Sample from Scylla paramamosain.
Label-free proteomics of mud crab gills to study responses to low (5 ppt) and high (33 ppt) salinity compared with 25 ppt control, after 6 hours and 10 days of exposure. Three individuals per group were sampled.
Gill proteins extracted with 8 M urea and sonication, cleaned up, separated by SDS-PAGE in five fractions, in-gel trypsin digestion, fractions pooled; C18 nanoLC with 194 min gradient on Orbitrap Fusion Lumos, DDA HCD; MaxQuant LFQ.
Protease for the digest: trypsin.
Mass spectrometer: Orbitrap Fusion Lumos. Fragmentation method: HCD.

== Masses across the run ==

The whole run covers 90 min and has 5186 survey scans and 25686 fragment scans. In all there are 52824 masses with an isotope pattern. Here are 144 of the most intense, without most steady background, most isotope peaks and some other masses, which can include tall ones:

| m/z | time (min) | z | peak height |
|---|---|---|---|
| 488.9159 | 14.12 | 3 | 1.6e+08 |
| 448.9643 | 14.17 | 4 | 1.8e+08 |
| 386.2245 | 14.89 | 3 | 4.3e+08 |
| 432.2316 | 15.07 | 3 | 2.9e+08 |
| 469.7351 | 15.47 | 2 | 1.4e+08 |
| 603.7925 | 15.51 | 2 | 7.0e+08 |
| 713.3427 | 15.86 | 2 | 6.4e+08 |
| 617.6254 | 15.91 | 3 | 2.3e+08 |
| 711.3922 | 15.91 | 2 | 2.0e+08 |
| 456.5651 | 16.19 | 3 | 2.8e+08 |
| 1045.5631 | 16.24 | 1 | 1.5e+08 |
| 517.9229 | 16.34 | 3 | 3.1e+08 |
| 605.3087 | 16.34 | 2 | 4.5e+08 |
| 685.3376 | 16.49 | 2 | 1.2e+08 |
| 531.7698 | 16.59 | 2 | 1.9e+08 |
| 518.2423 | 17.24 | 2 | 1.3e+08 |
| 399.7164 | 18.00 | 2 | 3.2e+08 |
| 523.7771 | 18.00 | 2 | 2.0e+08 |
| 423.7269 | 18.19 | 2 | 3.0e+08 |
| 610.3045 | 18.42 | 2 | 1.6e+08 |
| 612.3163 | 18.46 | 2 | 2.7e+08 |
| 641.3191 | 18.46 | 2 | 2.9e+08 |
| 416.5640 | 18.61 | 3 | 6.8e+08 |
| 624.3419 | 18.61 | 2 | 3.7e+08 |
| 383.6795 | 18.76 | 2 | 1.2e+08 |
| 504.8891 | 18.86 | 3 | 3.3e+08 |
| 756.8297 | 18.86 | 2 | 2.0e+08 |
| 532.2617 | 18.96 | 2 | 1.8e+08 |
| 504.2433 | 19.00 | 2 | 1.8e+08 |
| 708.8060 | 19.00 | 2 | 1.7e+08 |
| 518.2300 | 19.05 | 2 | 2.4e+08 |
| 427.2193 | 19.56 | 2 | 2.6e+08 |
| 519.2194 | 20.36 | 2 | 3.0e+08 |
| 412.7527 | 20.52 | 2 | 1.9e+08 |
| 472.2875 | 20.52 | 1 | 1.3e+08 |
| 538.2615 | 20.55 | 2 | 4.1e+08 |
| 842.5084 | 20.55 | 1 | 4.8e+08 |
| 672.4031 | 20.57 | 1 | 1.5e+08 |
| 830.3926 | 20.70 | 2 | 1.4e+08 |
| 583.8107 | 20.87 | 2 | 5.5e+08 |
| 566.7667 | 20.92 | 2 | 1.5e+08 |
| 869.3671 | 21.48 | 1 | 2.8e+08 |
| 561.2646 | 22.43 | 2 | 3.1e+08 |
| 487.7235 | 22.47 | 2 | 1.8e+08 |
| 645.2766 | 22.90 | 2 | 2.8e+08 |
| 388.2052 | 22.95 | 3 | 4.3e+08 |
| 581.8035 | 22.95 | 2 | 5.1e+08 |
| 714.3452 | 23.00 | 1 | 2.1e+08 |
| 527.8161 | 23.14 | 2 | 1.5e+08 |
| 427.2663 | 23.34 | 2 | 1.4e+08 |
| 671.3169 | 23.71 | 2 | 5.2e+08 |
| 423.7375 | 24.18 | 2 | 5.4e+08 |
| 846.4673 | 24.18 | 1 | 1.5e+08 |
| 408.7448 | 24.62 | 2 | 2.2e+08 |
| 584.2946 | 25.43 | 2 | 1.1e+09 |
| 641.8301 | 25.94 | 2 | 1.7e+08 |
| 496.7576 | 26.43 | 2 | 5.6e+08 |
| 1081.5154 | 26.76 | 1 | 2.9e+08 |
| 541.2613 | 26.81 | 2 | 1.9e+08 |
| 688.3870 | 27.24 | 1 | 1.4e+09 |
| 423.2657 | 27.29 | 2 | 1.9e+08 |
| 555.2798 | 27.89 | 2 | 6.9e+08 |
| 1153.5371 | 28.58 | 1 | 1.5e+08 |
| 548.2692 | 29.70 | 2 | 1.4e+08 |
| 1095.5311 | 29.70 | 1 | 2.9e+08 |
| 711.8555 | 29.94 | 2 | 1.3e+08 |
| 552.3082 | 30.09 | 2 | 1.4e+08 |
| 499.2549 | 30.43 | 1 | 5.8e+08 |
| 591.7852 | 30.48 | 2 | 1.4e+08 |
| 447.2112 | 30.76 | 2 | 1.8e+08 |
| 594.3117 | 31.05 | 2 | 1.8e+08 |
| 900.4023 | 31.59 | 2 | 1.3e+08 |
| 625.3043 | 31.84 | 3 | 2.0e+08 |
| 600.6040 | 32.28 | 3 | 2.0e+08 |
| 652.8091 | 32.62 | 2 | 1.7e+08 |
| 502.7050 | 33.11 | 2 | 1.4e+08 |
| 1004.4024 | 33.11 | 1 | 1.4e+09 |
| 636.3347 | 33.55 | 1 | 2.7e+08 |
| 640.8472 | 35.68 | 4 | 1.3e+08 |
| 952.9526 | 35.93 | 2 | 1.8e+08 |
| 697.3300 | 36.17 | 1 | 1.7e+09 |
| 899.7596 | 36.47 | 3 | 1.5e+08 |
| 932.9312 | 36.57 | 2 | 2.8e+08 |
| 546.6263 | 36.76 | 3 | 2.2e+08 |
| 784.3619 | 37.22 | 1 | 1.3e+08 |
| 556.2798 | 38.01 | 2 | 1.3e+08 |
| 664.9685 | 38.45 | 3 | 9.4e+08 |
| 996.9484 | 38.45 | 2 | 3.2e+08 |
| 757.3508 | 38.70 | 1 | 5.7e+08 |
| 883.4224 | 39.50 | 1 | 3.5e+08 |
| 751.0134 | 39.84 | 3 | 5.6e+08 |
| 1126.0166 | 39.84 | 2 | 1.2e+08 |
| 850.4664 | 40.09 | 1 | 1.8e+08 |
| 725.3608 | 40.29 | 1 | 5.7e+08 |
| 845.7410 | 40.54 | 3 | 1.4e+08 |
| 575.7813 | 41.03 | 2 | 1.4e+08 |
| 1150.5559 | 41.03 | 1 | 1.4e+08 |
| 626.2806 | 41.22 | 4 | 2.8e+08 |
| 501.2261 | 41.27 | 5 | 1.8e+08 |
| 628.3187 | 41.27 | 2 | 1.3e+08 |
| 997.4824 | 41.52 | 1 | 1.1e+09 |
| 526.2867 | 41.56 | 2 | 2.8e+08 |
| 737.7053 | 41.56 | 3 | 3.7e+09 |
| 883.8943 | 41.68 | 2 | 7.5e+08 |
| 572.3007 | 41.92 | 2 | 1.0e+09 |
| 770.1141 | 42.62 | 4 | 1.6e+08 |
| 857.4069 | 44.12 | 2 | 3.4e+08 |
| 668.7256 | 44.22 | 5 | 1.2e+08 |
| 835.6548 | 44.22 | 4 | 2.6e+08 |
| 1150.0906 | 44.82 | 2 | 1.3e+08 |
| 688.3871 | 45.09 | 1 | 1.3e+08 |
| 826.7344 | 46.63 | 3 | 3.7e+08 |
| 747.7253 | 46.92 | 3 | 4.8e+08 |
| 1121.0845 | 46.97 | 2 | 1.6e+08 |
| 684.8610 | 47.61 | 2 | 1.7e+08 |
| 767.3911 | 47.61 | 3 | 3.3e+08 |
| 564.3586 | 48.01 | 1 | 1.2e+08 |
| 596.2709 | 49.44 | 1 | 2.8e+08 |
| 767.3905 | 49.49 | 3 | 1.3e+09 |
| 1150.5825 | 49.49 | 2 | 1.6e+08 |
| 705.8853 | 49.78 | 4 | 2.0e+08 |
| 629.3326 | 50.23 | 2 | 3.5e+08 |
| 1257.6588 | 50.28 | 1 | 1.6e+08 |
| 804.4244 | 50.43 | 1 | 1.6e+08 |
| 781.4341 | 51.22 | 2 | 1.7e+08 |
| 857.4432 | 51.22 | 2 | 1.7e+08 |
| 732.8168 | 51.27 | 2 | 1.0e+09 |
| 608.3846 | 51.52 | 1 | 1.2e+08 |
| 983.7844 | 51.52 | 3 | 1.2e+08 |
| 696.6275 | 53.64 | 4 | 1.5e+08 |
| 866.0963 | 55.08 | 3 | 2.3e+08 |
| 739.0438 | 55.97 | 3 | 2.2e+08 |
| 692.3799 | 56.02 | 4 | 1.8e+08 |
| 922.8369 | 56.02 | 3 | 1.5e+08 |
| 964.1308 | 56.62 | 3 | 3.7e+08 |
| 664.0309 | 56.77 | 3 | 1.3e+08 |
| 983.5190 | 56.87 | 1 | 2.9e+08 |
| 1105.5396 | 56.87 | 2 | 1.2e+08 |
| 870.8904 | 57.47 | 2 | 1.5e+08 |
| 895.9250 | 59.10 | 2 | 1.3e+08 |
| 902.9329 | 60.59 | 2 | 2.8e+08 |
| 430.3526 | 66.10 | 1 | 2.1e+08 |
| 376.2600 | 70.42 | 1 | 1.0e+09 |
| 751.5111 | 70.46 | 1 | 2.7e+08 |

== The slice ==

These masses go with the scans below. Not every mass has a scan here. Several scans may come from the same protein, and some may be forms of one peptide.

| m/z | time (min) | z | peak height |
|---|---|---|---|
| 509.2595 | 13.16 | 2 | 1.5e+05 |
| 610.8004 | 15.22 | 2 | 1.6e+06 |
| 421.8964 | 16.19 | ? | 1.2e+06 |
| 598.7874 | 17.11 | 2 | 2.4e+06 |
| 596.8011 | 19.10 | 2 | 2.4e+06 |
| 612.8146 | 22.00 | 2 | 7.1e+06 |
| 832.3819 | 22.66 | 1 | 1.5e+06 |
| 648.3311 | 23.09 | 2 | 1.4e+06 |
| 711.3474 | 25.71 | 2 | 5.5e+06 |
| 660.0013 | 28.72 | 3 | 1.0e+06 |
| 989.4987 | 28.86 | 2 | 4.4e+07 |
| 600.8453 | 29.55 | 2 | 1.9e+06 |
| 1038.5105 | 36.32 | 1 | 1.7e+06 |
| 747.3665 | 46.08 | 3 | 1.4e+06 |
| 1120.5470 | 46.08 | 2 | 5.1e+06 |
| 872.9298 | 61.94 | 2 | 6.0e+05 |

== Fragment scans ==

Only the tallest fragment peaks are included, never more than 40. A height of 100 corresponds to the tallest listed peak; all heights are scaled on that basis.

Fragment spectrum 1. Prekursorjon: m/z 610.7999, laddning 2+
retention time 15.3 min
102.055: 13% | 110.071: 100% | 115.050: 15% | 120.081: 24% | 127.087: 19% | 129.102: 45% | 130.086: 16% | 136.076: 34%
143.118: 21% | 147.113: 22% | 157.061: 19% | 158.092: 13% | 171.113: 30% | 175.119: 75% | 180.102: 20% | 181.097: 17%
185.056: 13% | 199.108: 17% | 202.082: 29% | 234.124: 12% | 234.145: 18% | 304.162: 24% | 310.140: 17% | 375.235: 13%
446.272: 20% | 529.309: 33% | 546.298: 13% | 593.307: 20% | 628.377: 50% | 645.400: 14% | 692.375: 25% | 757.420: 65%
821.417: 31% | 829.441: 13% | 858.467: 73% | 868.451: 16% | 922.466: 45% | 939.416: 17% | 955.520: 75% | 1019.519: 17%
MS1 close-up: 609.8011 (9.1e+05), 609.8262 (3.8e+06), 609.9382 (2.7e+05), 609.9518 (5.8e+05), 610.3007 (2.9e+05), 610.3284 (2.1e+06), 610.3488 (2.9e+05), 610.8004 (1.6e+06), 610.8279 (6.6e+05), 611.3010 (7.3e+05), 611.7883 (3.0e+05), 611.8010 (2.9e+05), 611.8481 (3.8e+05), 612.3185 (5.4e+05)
Possible identities:
1. SNPTEVM[Oxidation]ATVR, firm, 99%
Source protein: Tyrosinase copper-binding domain-containing protein (O3P69_015327, A0AAW0T3R8)
Peak annotations: immonium E (102.055) | y(1)-NH3 (158.092) | y(1) (175.119) | b(2)-NH3 (185.056) | b(2) (202.082) | y(3) (375.235) | y(4) (446.272) | y(5)-CH4SO (529.309) | y(5) (593.307) | y(6)-CH4SO (628.377) | y(6) (692.375) | y(7)-CH4SO (757.420) | y(7) (821.417) | y(8)-CH4SO (858.467) | y(8) (922.466) | y(9)-CH4SO (955.520) | y(9) (1019.519)

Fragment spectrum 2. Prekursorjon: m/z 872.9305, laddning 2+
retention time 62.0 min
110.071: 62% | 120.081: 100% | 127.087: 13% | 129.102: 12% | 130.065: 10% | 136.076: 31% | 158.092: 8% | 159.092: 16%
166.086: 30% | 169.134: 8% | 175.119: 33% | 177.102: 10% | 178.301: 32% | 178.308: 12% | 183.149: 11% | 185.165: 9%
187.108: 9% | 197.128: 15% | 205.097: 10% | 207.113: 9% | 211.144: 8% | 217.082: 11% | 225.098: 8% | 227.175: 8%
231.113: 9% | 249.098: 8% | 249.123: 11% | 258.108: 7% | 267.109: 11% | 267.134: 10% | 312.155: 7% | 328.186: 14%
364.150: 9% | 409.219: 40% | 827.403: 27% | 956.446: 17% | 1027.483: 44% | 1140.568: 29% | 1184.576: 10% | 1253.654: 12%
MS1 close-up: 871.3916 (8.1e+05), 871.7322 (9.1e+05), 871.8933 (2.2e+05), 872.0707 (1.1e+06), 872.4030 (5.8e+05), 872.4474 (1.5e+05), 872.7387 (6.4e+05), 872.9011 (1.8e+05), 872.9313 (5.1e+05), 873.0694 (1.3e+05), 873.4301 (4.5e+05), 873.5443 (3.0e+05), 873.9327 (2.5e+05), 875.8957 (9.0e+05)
Possible identities:
1. AGFTDLLAEGFVDSFR, good, 90%
Source protein: DNA repair nuclease/redox regulator APEX1 (O3P69_013160, A0AAW0U3I9)
Peak annotations: immonium F (120.081) | y(1)-NH3 (158.092) | y(1) (175.119) | internal GF-CO (177.102) | internal GF (205.097) | internal TD (217.082) | internal LL (227.175) | internal FT-H2O (231.113) | internal FT (249.123) | internal AEG (258.108) | internal FTD (364.150) | y(3) (409.219) | y(7) (827.403) | y(8) (956.446) | y(9) (1027.483) | y(10) (1140.568) | y(11) (1253.654)

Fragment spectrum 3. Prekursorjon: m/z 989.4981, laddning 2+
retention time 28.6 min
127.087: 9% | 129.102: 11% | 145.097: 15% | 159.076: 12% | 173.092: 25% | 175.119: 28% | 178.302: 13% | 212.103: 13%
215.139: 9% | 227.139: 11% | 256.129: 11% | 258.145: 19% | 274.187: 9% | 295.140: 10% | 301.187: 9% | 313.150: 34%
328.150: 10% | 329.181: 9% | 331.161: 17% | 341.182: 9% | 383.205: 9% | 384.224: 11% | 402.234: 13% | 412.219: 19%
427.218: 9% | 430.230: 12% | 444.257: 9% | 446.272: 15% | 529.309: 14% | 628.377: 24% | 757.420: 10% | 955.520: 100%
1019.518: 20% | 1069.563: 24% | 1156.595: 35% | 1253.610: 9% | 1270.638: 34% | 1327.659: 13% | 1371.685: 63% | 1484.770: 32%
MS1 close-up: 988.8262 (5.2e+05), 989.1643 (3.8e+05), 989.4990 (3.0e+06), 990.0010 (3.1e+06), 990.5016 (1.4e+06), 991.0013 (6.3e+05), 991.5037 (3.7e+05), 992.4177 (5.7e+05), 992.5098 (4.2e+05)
Compared with scan 1, the neutral mass is about 757.40 Da heavier. The peaks in common include that scan's y(1), y(4) and y(9).
Possible identities:
1. TATGVITNSNPTEVM[Oxidation]ATVR, good, 90%
Source protein: Tyrosinase copper-binding domain-containing protein (O3P69_015327, A0AAW0T3R8)
Peak annotations: a(2) (145.097) | b(2) (173.092) | y(1) (175.119) | b(3)-H2O (256.129) | internal TGV (258.145) | y(2) (274.187) | b(4)-H2O (313.150) | internal PTE (328.150) | internal ITN (329.181) | b(4) (331.161) | a(5) (402.234) | b(5)-H2O (412.219) | internal PTEV (427.218) | b(5) (430.230) | y(4) (446.272) | y(5)-CH4SO (529.309) | y(6)-CH4SO (628.377) | y(7)-CH4SO (757.420) | y(9)-CH4SO (955.520) | y(9) (1019.518) | y(10)-CH4SO (1069.563) | y(11)-CH4SO (1156.595) | y(12)-CH4SO (1270.638) | y(13)-CH4SO (1371.685) | y(14)-CH4SO (1484.770)

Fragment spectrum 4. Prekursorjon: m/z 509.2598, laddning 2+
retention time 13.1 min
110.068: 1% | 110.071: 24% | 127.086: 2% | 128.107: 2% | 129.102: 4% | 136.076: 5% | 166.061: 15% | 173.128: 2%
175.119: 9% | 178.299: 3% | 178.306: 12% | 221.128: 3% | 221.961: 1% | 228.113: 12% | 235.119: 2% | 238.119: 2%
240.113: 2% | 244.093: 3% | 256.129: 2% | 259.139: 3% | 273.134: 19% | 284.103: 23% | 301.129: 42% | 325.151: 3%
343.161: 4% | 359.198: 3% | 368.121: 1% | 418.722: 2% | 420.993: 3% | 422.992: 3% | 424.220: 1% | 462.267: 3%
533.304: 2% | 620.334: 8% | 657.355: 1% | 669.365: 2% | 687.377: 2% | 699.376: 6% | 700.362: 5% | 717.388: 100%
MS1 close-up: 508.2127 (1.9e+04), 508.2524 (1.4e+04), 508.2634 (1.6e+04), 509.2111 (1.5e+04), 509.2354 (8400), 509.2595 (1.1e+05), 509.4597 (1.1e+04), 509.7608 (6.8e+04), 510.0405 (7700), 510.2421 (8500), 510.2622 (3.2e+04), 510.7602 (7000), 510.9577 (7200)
Possible identities:
1. YHPSASVTR, firm, 99%
Source protein: Cathepsin L1-like (O3P69_019055, A0AAW0T869)
Peak annotations: immonium H (110.071) | immonium Y (136.076) | y(1) (175.119) | internal HP (235.119) | internal PSA-H2O (238.119) | internal PSA (256.129) | y(2)-NH3 (259.139) | a(2) (273.134) | b(2) (301.129) | internal PSAS (343.161) | y(7)++ (359.198) | y(8)-H2O++ (418.722) | y(4) (462.267) | y(5) (533.304) | y(6) (620.334) | y(7)-H2O (699.376) | y(7)-NH3 (700.362) | y(7) (717.388)

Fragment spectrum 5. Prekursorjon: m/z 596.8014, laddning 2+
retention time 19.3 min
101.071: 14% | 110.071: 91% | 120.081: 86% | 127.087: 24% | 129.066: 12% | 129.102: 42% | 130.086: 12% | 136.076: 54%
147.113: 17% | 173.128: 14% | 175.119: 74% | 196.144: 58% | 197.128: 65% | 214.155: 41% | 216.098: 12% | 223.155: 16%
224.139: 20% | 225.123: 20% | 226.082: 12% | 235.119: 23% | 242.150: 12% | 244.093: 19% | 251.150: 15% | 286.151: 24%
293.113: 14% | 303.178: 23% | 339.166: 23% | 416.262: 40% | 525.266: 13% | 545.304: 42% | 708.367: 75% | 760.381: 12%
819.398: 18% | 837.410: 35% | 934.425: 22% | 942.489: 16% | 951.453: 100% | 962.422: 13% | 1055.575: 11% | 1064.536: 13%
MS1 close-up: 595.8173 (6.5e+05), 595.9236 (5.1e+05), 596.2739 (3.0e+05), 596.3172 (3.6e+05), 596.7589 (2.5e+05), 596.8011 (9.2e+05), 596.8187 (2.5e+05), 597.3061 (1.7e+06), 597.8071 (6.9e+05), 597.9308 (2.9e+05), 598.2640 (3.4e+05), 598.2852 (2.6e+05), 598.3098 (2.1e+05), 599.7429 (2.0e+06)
Possible identities:
1. QLNEYEIQR, firm, 99%
Source protein: RRM domain-containing protein (O3P69_001046, A0AAW0UPR3)
Peak annotations: a(1) (101.071) | immonium Y (136.076) | y(1) (175.119) | a(2) (214.155) | internal NE-CO (216.098) | b(2)-H2O (224.139) | b(2)-NH3 (225.123) | internal NE-H2O (226.082) | b(2) (242.150) | internal NE (244.093) | y(2)-NH3 (286.151) | internal EY (293.113) | y(2) (303.178) | b(3)-NH3 (339.166) | y(3) (416.262) | y(4) (545.304) | y(5) (708.367) | y(6)-H2O (819.398) | y(6) (837.410) | y(7)-NH3 (934.425) | y(7) (951.453) | y(8) (1064.536)

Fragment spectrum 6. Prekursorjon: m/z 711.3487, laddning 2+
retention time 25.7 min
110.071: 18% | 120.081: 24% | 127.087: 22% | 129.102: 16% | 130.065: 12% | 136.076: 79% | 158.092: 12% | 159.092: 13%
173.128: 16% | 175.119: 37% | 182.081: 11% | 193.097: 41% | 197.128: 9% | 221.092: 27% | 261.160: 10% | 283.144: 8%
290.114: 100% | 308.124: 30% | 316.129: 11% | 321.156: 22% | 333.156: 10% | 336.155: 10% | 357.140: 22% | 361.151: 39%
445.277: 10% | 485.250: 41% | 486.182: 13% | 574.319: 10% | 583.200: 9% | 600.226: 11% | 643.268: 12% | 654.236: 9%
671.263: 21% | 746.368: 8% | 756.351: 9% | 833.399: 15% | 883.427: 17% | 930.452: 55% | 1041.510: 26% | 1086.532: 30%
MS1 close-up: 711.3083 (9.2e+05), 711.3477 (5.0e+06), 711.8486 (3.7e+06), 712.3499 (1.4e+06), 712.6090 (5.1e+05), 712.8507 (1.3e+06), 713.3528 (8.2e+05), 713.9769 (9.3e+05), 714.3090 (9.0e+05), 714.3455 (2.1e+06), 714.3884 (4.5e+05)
Possible identities:
1. GYSAIPSGDENALK, firm, 99%
Source protein: Cathepsin L1-like (O3P69_019055, A0AAW0T869)
Peak annotations: y(1)-H2O (129.102) | immonium Y (136.076) | a(2) (193.097) | b(2) (221.092) | b(3)-H2O (290.114) | b(3) (308.124) | internal PSGD (357.140) | b(4)-H2O (361.151) | y(4) (445.277) | internal PSGDE (486.182) | y(5) (574.319) | internal PSGDEN (600.226) | y(7) (746.368) | y(8) (833.399) | y(9) (930.452)

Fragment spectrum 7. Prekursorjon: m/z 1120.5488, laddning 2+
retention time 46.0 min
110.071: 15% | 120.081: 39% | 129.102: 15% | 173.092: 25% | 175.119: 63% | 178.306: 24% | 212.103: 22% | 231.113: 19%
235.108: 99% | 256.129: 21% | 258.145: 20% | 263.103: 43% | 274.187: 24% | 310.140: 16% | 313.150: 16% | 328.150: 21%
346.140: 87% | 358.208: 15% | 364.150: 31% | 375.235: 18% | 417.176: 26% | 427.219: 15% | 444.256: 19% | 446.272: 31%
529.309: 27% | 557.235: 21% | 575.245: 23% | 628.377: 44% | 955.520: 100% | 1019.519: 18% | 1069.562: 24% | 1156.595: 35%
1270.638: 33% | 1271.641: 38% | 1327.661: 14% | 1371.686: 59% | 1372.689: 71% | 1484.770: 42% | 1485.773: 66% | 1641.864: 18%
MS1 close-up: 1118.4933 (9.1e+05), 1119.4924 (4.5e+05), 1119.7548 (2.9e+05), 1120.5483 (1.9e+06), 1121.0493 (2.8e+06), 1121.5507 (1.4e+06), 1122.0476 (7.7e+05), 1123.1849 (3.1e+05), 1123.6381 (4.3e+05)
Relative to scan 3, the neutral mass is about 262.10 Da heavier. Shared peaks include that scan's y(1), y(2), y(4) and y(9).
Possible identities:
1. DFTATGVITNSNPTEVM[Oxidation]ATVR, good, 90%
Source protein: Tyrosinase copper-binding domain-containing protein (O3P69_015327, A0AAW0T3R8)
Peak annotations: immonium F (120.081) | y(1) (175.119) | a(2) (235.108) | internal TGV (258.145) | b(2) (263.103) | y(2) (274.187) | internal PTE-H2O (310.140) | internal NPT (313.150) | internal PTE (328.150) | b(3)-H2O (346.140) | y(3)-NH3 (358.208) | b(3) (364.150) | y(3) (375.235) | b(4)-H2O (417.176) | internal PTEV (427.219) | y(4) (446.272) | y(5)-CH4SO (529.309) | b(6)-H2O (575.245) | y(6)-CH4SO (628.377) | y(9)-CH4SO (955.520) | y(9) (1019.519) | y(10)-CH4SO (1069.562) | y(11)-CH4SO (1156.595) | y(12)-CH4SO (1270.638) | y(12)-CH4SO isotope (1271.641) | y(13)-CH4SO (1371.686) | y(13)-CH4SO isotope (1372.689) | y(14)-CH4SO (1484.770) | y(14)-CH4SO isotope (1485.773)

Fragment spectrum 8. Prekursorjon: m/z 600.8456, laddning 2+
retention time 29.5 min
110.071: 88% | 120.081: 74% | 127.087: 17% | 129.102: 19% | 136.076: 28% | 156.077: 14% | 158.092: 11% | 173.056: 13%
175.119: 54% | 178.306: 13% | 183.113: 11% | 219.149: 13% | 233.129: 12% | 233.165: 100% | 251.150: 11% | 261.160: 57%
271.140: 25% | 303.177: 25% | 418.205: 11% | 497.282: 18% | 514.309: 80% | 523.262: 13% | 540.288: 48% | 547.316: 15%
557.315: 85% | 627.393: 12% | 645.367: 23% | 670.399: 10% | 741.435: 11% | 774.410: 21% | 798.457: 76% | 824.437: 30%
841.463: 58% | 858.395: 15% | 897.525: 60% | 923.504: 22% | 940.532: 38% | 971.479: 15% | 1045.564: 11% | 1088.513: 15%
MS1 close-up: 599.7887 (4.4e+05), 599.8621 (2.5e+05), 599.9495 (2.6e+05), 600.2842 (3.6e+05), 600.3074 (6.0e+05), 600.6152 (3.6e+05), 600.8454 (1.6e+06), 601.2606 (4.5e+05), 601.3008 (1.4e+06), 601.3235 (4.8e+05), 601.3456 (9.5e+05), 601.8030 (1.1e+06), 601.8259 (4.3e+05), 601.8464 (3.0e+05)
Possible identities:
1. LFVGNIPK[Carbamyl]NR, fair, 75%
2. other, speculative, 25%
Source protein: RRM domain-containing protein (O3P69_001046, A0AAW0UPR3), if the peptide is right
Peak annotations: immonium F (120.081) | y(1)-NH3 (158.092) | y(1) (175.119) | a(2) (233.165) | b(2) (261.160) | internal VGN (271.140) | internal FVGN (418.205) | y(4)-NH3 (540.288) | y(4) (557.315) | y(5) (670.399) | b(7) (741.435) | y(7)-NH3 (824.437) | y(7) (841.463) | y(8)-NH3 (923.504) | y(8) (940.532)

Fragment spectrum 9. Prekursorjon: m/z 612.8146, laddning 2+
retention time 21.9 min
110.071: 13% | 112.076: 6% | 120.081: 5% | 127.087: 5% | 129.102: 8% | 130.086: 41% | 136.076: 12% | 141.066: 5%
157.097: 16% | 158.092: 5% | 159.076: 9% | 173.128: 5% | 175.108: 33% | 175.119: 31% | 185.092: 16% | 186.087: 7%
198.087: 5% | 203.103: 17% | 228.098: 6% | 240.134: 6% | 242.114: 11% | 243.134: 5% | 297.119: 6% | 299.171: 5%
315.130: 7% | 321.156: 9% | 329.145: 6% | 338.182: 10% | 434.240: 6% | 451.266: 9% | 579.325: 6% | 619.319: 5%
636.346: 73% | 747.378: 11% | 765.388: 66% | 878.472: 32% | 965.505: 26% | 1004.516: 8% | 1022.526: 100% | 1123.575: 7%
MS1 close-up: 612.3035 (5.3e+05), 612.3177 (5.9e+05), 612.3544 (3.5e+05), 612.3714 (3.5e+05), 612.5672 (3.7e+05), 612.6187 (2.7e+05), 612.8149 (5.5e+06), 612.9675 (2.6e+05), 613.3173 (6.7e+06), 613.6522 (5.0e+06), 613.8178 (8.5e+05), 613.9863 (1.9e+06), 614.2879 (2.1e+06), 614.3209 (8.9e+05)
Possible identities:
1. TTGSLEGQLYR, firm, 99%
Source protein: Cathepsin L1-like (O3P69_019055, A0AAW0T869)
Peak annotations: immonium Y (136.076) | internal TG-H2O (141.066) | y(1)-NH3 (158.092) | internal TG (159.076) | a(2) (175.108) | y(1) (175.119) | b(2)-H2O (185.092) | internal GQ (186.087) | b(2) (203.103) | b(3)-H2O (242.114) | internal LE (243.134) | internal EGQ-H2O (297.119) | internal GQL (299.171) | internal EGQ (315.130) | y(2)-NH3 (321.156) | b(4)-H2O (329.145) | y(2) (338.182) | y(3)-NH3 (434.240) | y(3) (451.266) | y(4) (579.325) | y(5)-NH3 (619.319) | y(5) (636.346) | y(6)-H2O (747.378) | y(6) (765.388) | y(7) (878.472) | y(8) (965.505) | y(9)-H2O (1004.516) | y(9) (1022.526) | y(10) (1123.575)

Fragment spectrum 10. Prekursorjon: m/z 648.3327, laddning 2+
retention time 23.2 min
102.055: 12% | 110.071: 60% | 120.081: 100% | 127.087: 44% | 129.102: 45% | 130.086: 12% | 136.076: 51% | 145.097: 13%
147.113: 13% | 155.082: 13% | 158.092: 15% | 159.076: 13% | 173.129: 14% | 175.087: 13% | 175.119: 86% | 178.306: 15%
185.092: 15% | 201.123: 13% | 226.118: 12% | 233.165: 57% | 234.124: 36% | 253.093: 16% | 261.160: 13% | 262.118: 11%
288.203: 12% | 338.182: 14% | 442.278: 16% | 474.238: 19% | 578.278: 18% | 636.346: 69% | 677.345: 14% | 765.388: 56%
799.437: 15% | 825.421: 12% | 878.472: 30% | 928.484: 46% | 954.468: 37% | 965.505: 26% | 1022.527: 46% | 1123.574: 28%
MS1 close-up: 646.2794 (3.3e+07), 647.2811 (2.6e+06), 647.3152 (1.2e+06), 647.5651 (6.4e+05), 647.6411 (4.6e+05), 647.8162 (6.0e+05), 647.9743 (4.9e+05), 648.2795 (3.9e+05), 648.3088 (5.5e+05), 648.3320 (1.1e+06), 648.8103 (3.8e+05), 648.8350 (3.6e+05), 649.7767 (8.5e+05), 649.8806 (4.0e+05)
Compared with scan 9, this peptide measures about 71.04 Da heavier. Shared peaks include that scan's y(1), y(2), y(5), y(6), y(7), y(8), y(9) and y(10).
Possible identities:
1. ATTGSLEGQLYR, firm, 99%
Source protein: Cathepsin L1-like (O3P69_019055, A0AAW0T869)
Peak annotations: immonium E (102.055) | immonium Y (136.076) | a(2) (145.097) | b(2)-H2O (155.082) | y(1)-NH3 (158.092) | y(1) (175.119) | y(2) (338.182) | y(5) (636.346) | y(6) (765.388) | y(7) (878.472) | y(8) (965.505) | y(9) (1022.527) | y(10) (1123.574)

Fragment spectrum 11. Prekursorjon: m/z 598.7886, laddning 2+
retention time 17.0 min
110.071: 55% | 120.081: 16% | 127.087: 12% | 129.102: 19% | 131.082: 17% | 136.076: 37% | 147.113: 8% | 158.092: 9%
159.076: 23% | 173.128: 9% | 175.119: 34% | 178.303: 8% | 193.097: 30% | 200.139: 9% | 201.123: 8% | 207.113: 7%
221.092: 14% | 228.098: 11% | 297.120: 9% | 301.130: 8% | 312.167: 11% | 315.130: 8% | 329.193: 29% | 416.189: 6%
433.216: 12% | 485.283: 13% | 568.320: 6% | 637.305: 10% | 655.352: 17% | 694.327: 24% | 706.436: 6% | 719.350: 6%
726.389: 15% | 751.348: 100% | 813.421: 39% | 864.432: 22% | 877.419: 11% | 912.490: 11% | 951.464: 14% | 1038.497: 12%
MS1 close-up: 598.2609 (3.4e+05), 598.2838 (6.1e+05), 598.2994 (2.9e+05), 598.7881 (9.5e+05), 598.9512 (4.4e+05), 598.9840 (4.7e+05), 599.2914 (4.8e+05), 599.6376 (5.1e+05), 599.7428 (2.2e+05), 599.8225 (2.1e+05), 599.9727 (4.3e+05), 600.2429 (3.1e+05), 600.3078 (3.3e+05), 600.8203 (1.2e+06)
Possible identities:
1. GYVSASM[Oxidation]GVPGR, firm, 99%
Source protein: EIF3F/CSN6-like C-terminal domain-containing protein (O3P69_002906, A0AAW0UN54)
Peak annotations: immonium Y (136.076) | y(1)-NH3 (158.092) | y(1) (175.119) | a(2) (193.097) | b(2) (221.092) | y(3)-NH3 (312.167) | y(3) (329.193) | y(5) (485.283) | y(6)-CH4SO (568.320) | y(7)-CH4SO (655.352) | y(7) (719.350) | y(8)-CH4SO (726.389) | y(9)-CH4SO (813.421) | y(9) (877.419) | y(10)-CH4SO (912.490)

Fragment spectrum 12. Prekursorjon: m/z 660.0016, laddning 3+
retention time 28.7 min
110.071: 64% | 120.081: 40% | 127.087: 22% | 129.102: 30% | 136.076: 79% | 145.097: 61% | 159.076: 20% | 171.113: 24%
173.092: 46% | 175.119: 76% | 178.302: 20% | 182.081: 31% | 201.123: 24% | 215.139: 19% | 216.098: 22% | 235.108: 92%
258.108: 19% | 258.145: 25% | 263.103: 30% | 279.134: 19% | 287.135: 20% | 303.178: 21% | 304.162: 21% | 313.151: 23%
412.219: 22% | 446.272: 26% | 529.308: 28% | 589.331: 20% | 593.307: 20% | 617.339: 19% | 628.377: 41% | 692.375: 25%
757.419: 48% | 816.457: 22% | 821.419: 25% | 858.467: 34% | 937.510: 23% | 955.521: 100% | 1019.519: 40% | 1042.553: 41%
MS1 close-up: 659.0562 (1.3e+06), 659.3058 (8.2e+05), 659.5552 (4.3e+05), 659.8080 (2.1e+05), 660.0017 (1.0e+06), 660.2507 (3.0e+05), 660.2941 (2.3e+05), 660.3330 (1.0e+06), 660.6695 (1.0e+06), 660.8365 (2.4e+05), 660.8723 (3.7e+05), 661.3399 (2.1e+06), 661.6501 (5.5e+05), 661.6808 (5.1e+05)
Same neutral mass as scan 3, at another charge and at about the same time. Recurring here: that scan's b(2), y(1), y(4) and y(9).
Possible identities:
1. TATGVITNSNPTEVM[Oxidation]ATVR, good, 90%
Source protein: Tyrosinase copper-binding domain-containing protein (O3P69_015327, A0AAW0T3R8)
Peak annotations: a(2) (145.097) | b(2) (173.092) | y(1) (175.119) | internal TGV (258.145) | b(4)-H2O (313.151) | b(5)-H2O (412.219) | y(4) (446.272) | y(5)-CH4SO (529.308) | y(5) (593.307) | y(6)-CH4SO (628.377) | y(6) (692.375) | y(7)-CH4SO (757.419) | y(7) (821.419) | y(8)-CH4SO (858.467) | y(9)-CH4SO (955.521) | y(9) (1019.519)

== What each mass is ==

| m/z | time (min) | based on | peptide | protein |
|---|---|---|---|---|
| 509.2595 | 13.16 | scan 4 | YHPSASVTR | Cathepsin L1-like (A0AAW0T869) |
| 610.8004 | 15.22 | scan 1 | SNPTEVM[Oxidation]ATVR | Tyrosinase copper-binding domain-containing protein (A0AAW0T3R8) |
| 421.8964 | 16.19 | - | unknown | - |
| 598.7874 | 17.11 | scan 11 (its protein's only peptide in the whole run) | GYVSASM[Oxidation]GVPGR | EIF3F/CSN6-like C-terminal domain-containing protein (A0AAW0UN54) (rests on one peptide) |
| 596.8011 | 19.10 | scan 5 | QLNEYEIQR | RRM domain-containing protein (A0AAW0UPR3) |
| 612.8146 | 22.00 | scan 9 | TTGSLEGQLYR | Cathepsin L1-like (A0AAW0T869) |
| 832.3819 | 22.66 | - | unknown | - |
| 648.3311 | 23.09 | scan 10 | ATTGSLEGQLYR | Cathepsin L1-like (A0AAW0T869) |
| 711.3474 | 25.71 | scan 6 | GYSAIPSGDENALK | Cathepsin L1-like (A0AAW0T869) |
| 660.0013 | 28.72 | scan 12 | TATGVITNSNPTEVM[Oxidation]ATVR | Tyrosinase copper-binding domain-containing protein (A0AAW0T3R8) |
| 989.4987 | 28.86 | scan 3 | TATGVITNSNPTEVM[Oxidation]ATVR | Tyrosinase copper-binding domain-containing protein (A0AAW0T3R8) |
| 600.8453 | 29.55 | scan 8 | LFVGNIPK[Carbamyl]NR (uncertain) | RRM domain-containing protein (A0AAW0UPR3), if the peptide is right |
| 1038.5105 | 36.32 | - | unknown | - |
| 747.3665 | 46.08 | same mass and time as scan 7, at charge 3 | DFTATGVITNSNPTEVM[Oxidation]ATVR | Tyrosinase copper-binding domain-containing protein (A0AAW0T3R8) |
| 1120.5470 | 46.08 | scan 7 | DFTATGVITNSNPTEVM[Oxidation]ATVR | Tyrosinase copper-binding domain-containing protein (A0AAW0T3R8) |
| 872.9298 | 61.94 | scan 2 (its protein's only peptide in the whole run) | AGFTDLLAEGFVDSFR | DNA repair nuclease/redox regulator APEX1 (A0AAW0U3I9) (rests on one peptide) |

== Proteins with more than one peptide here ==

- Scans 1, 3, 7 and 12: 3 peptides of Tyrosinase copper-binding domain-containing protein (O3P69_015327, A0AAW0T3R8). These scans cover residues 482-502 of its 677 residues.
- Scans 4, 6, 9 and 10: 4 peptides of Cathepsin L1-like (O3P69_019055, A0AAW0T869). These scans cover residues 149-160, 218-226 and 229-242 of its 335 residues.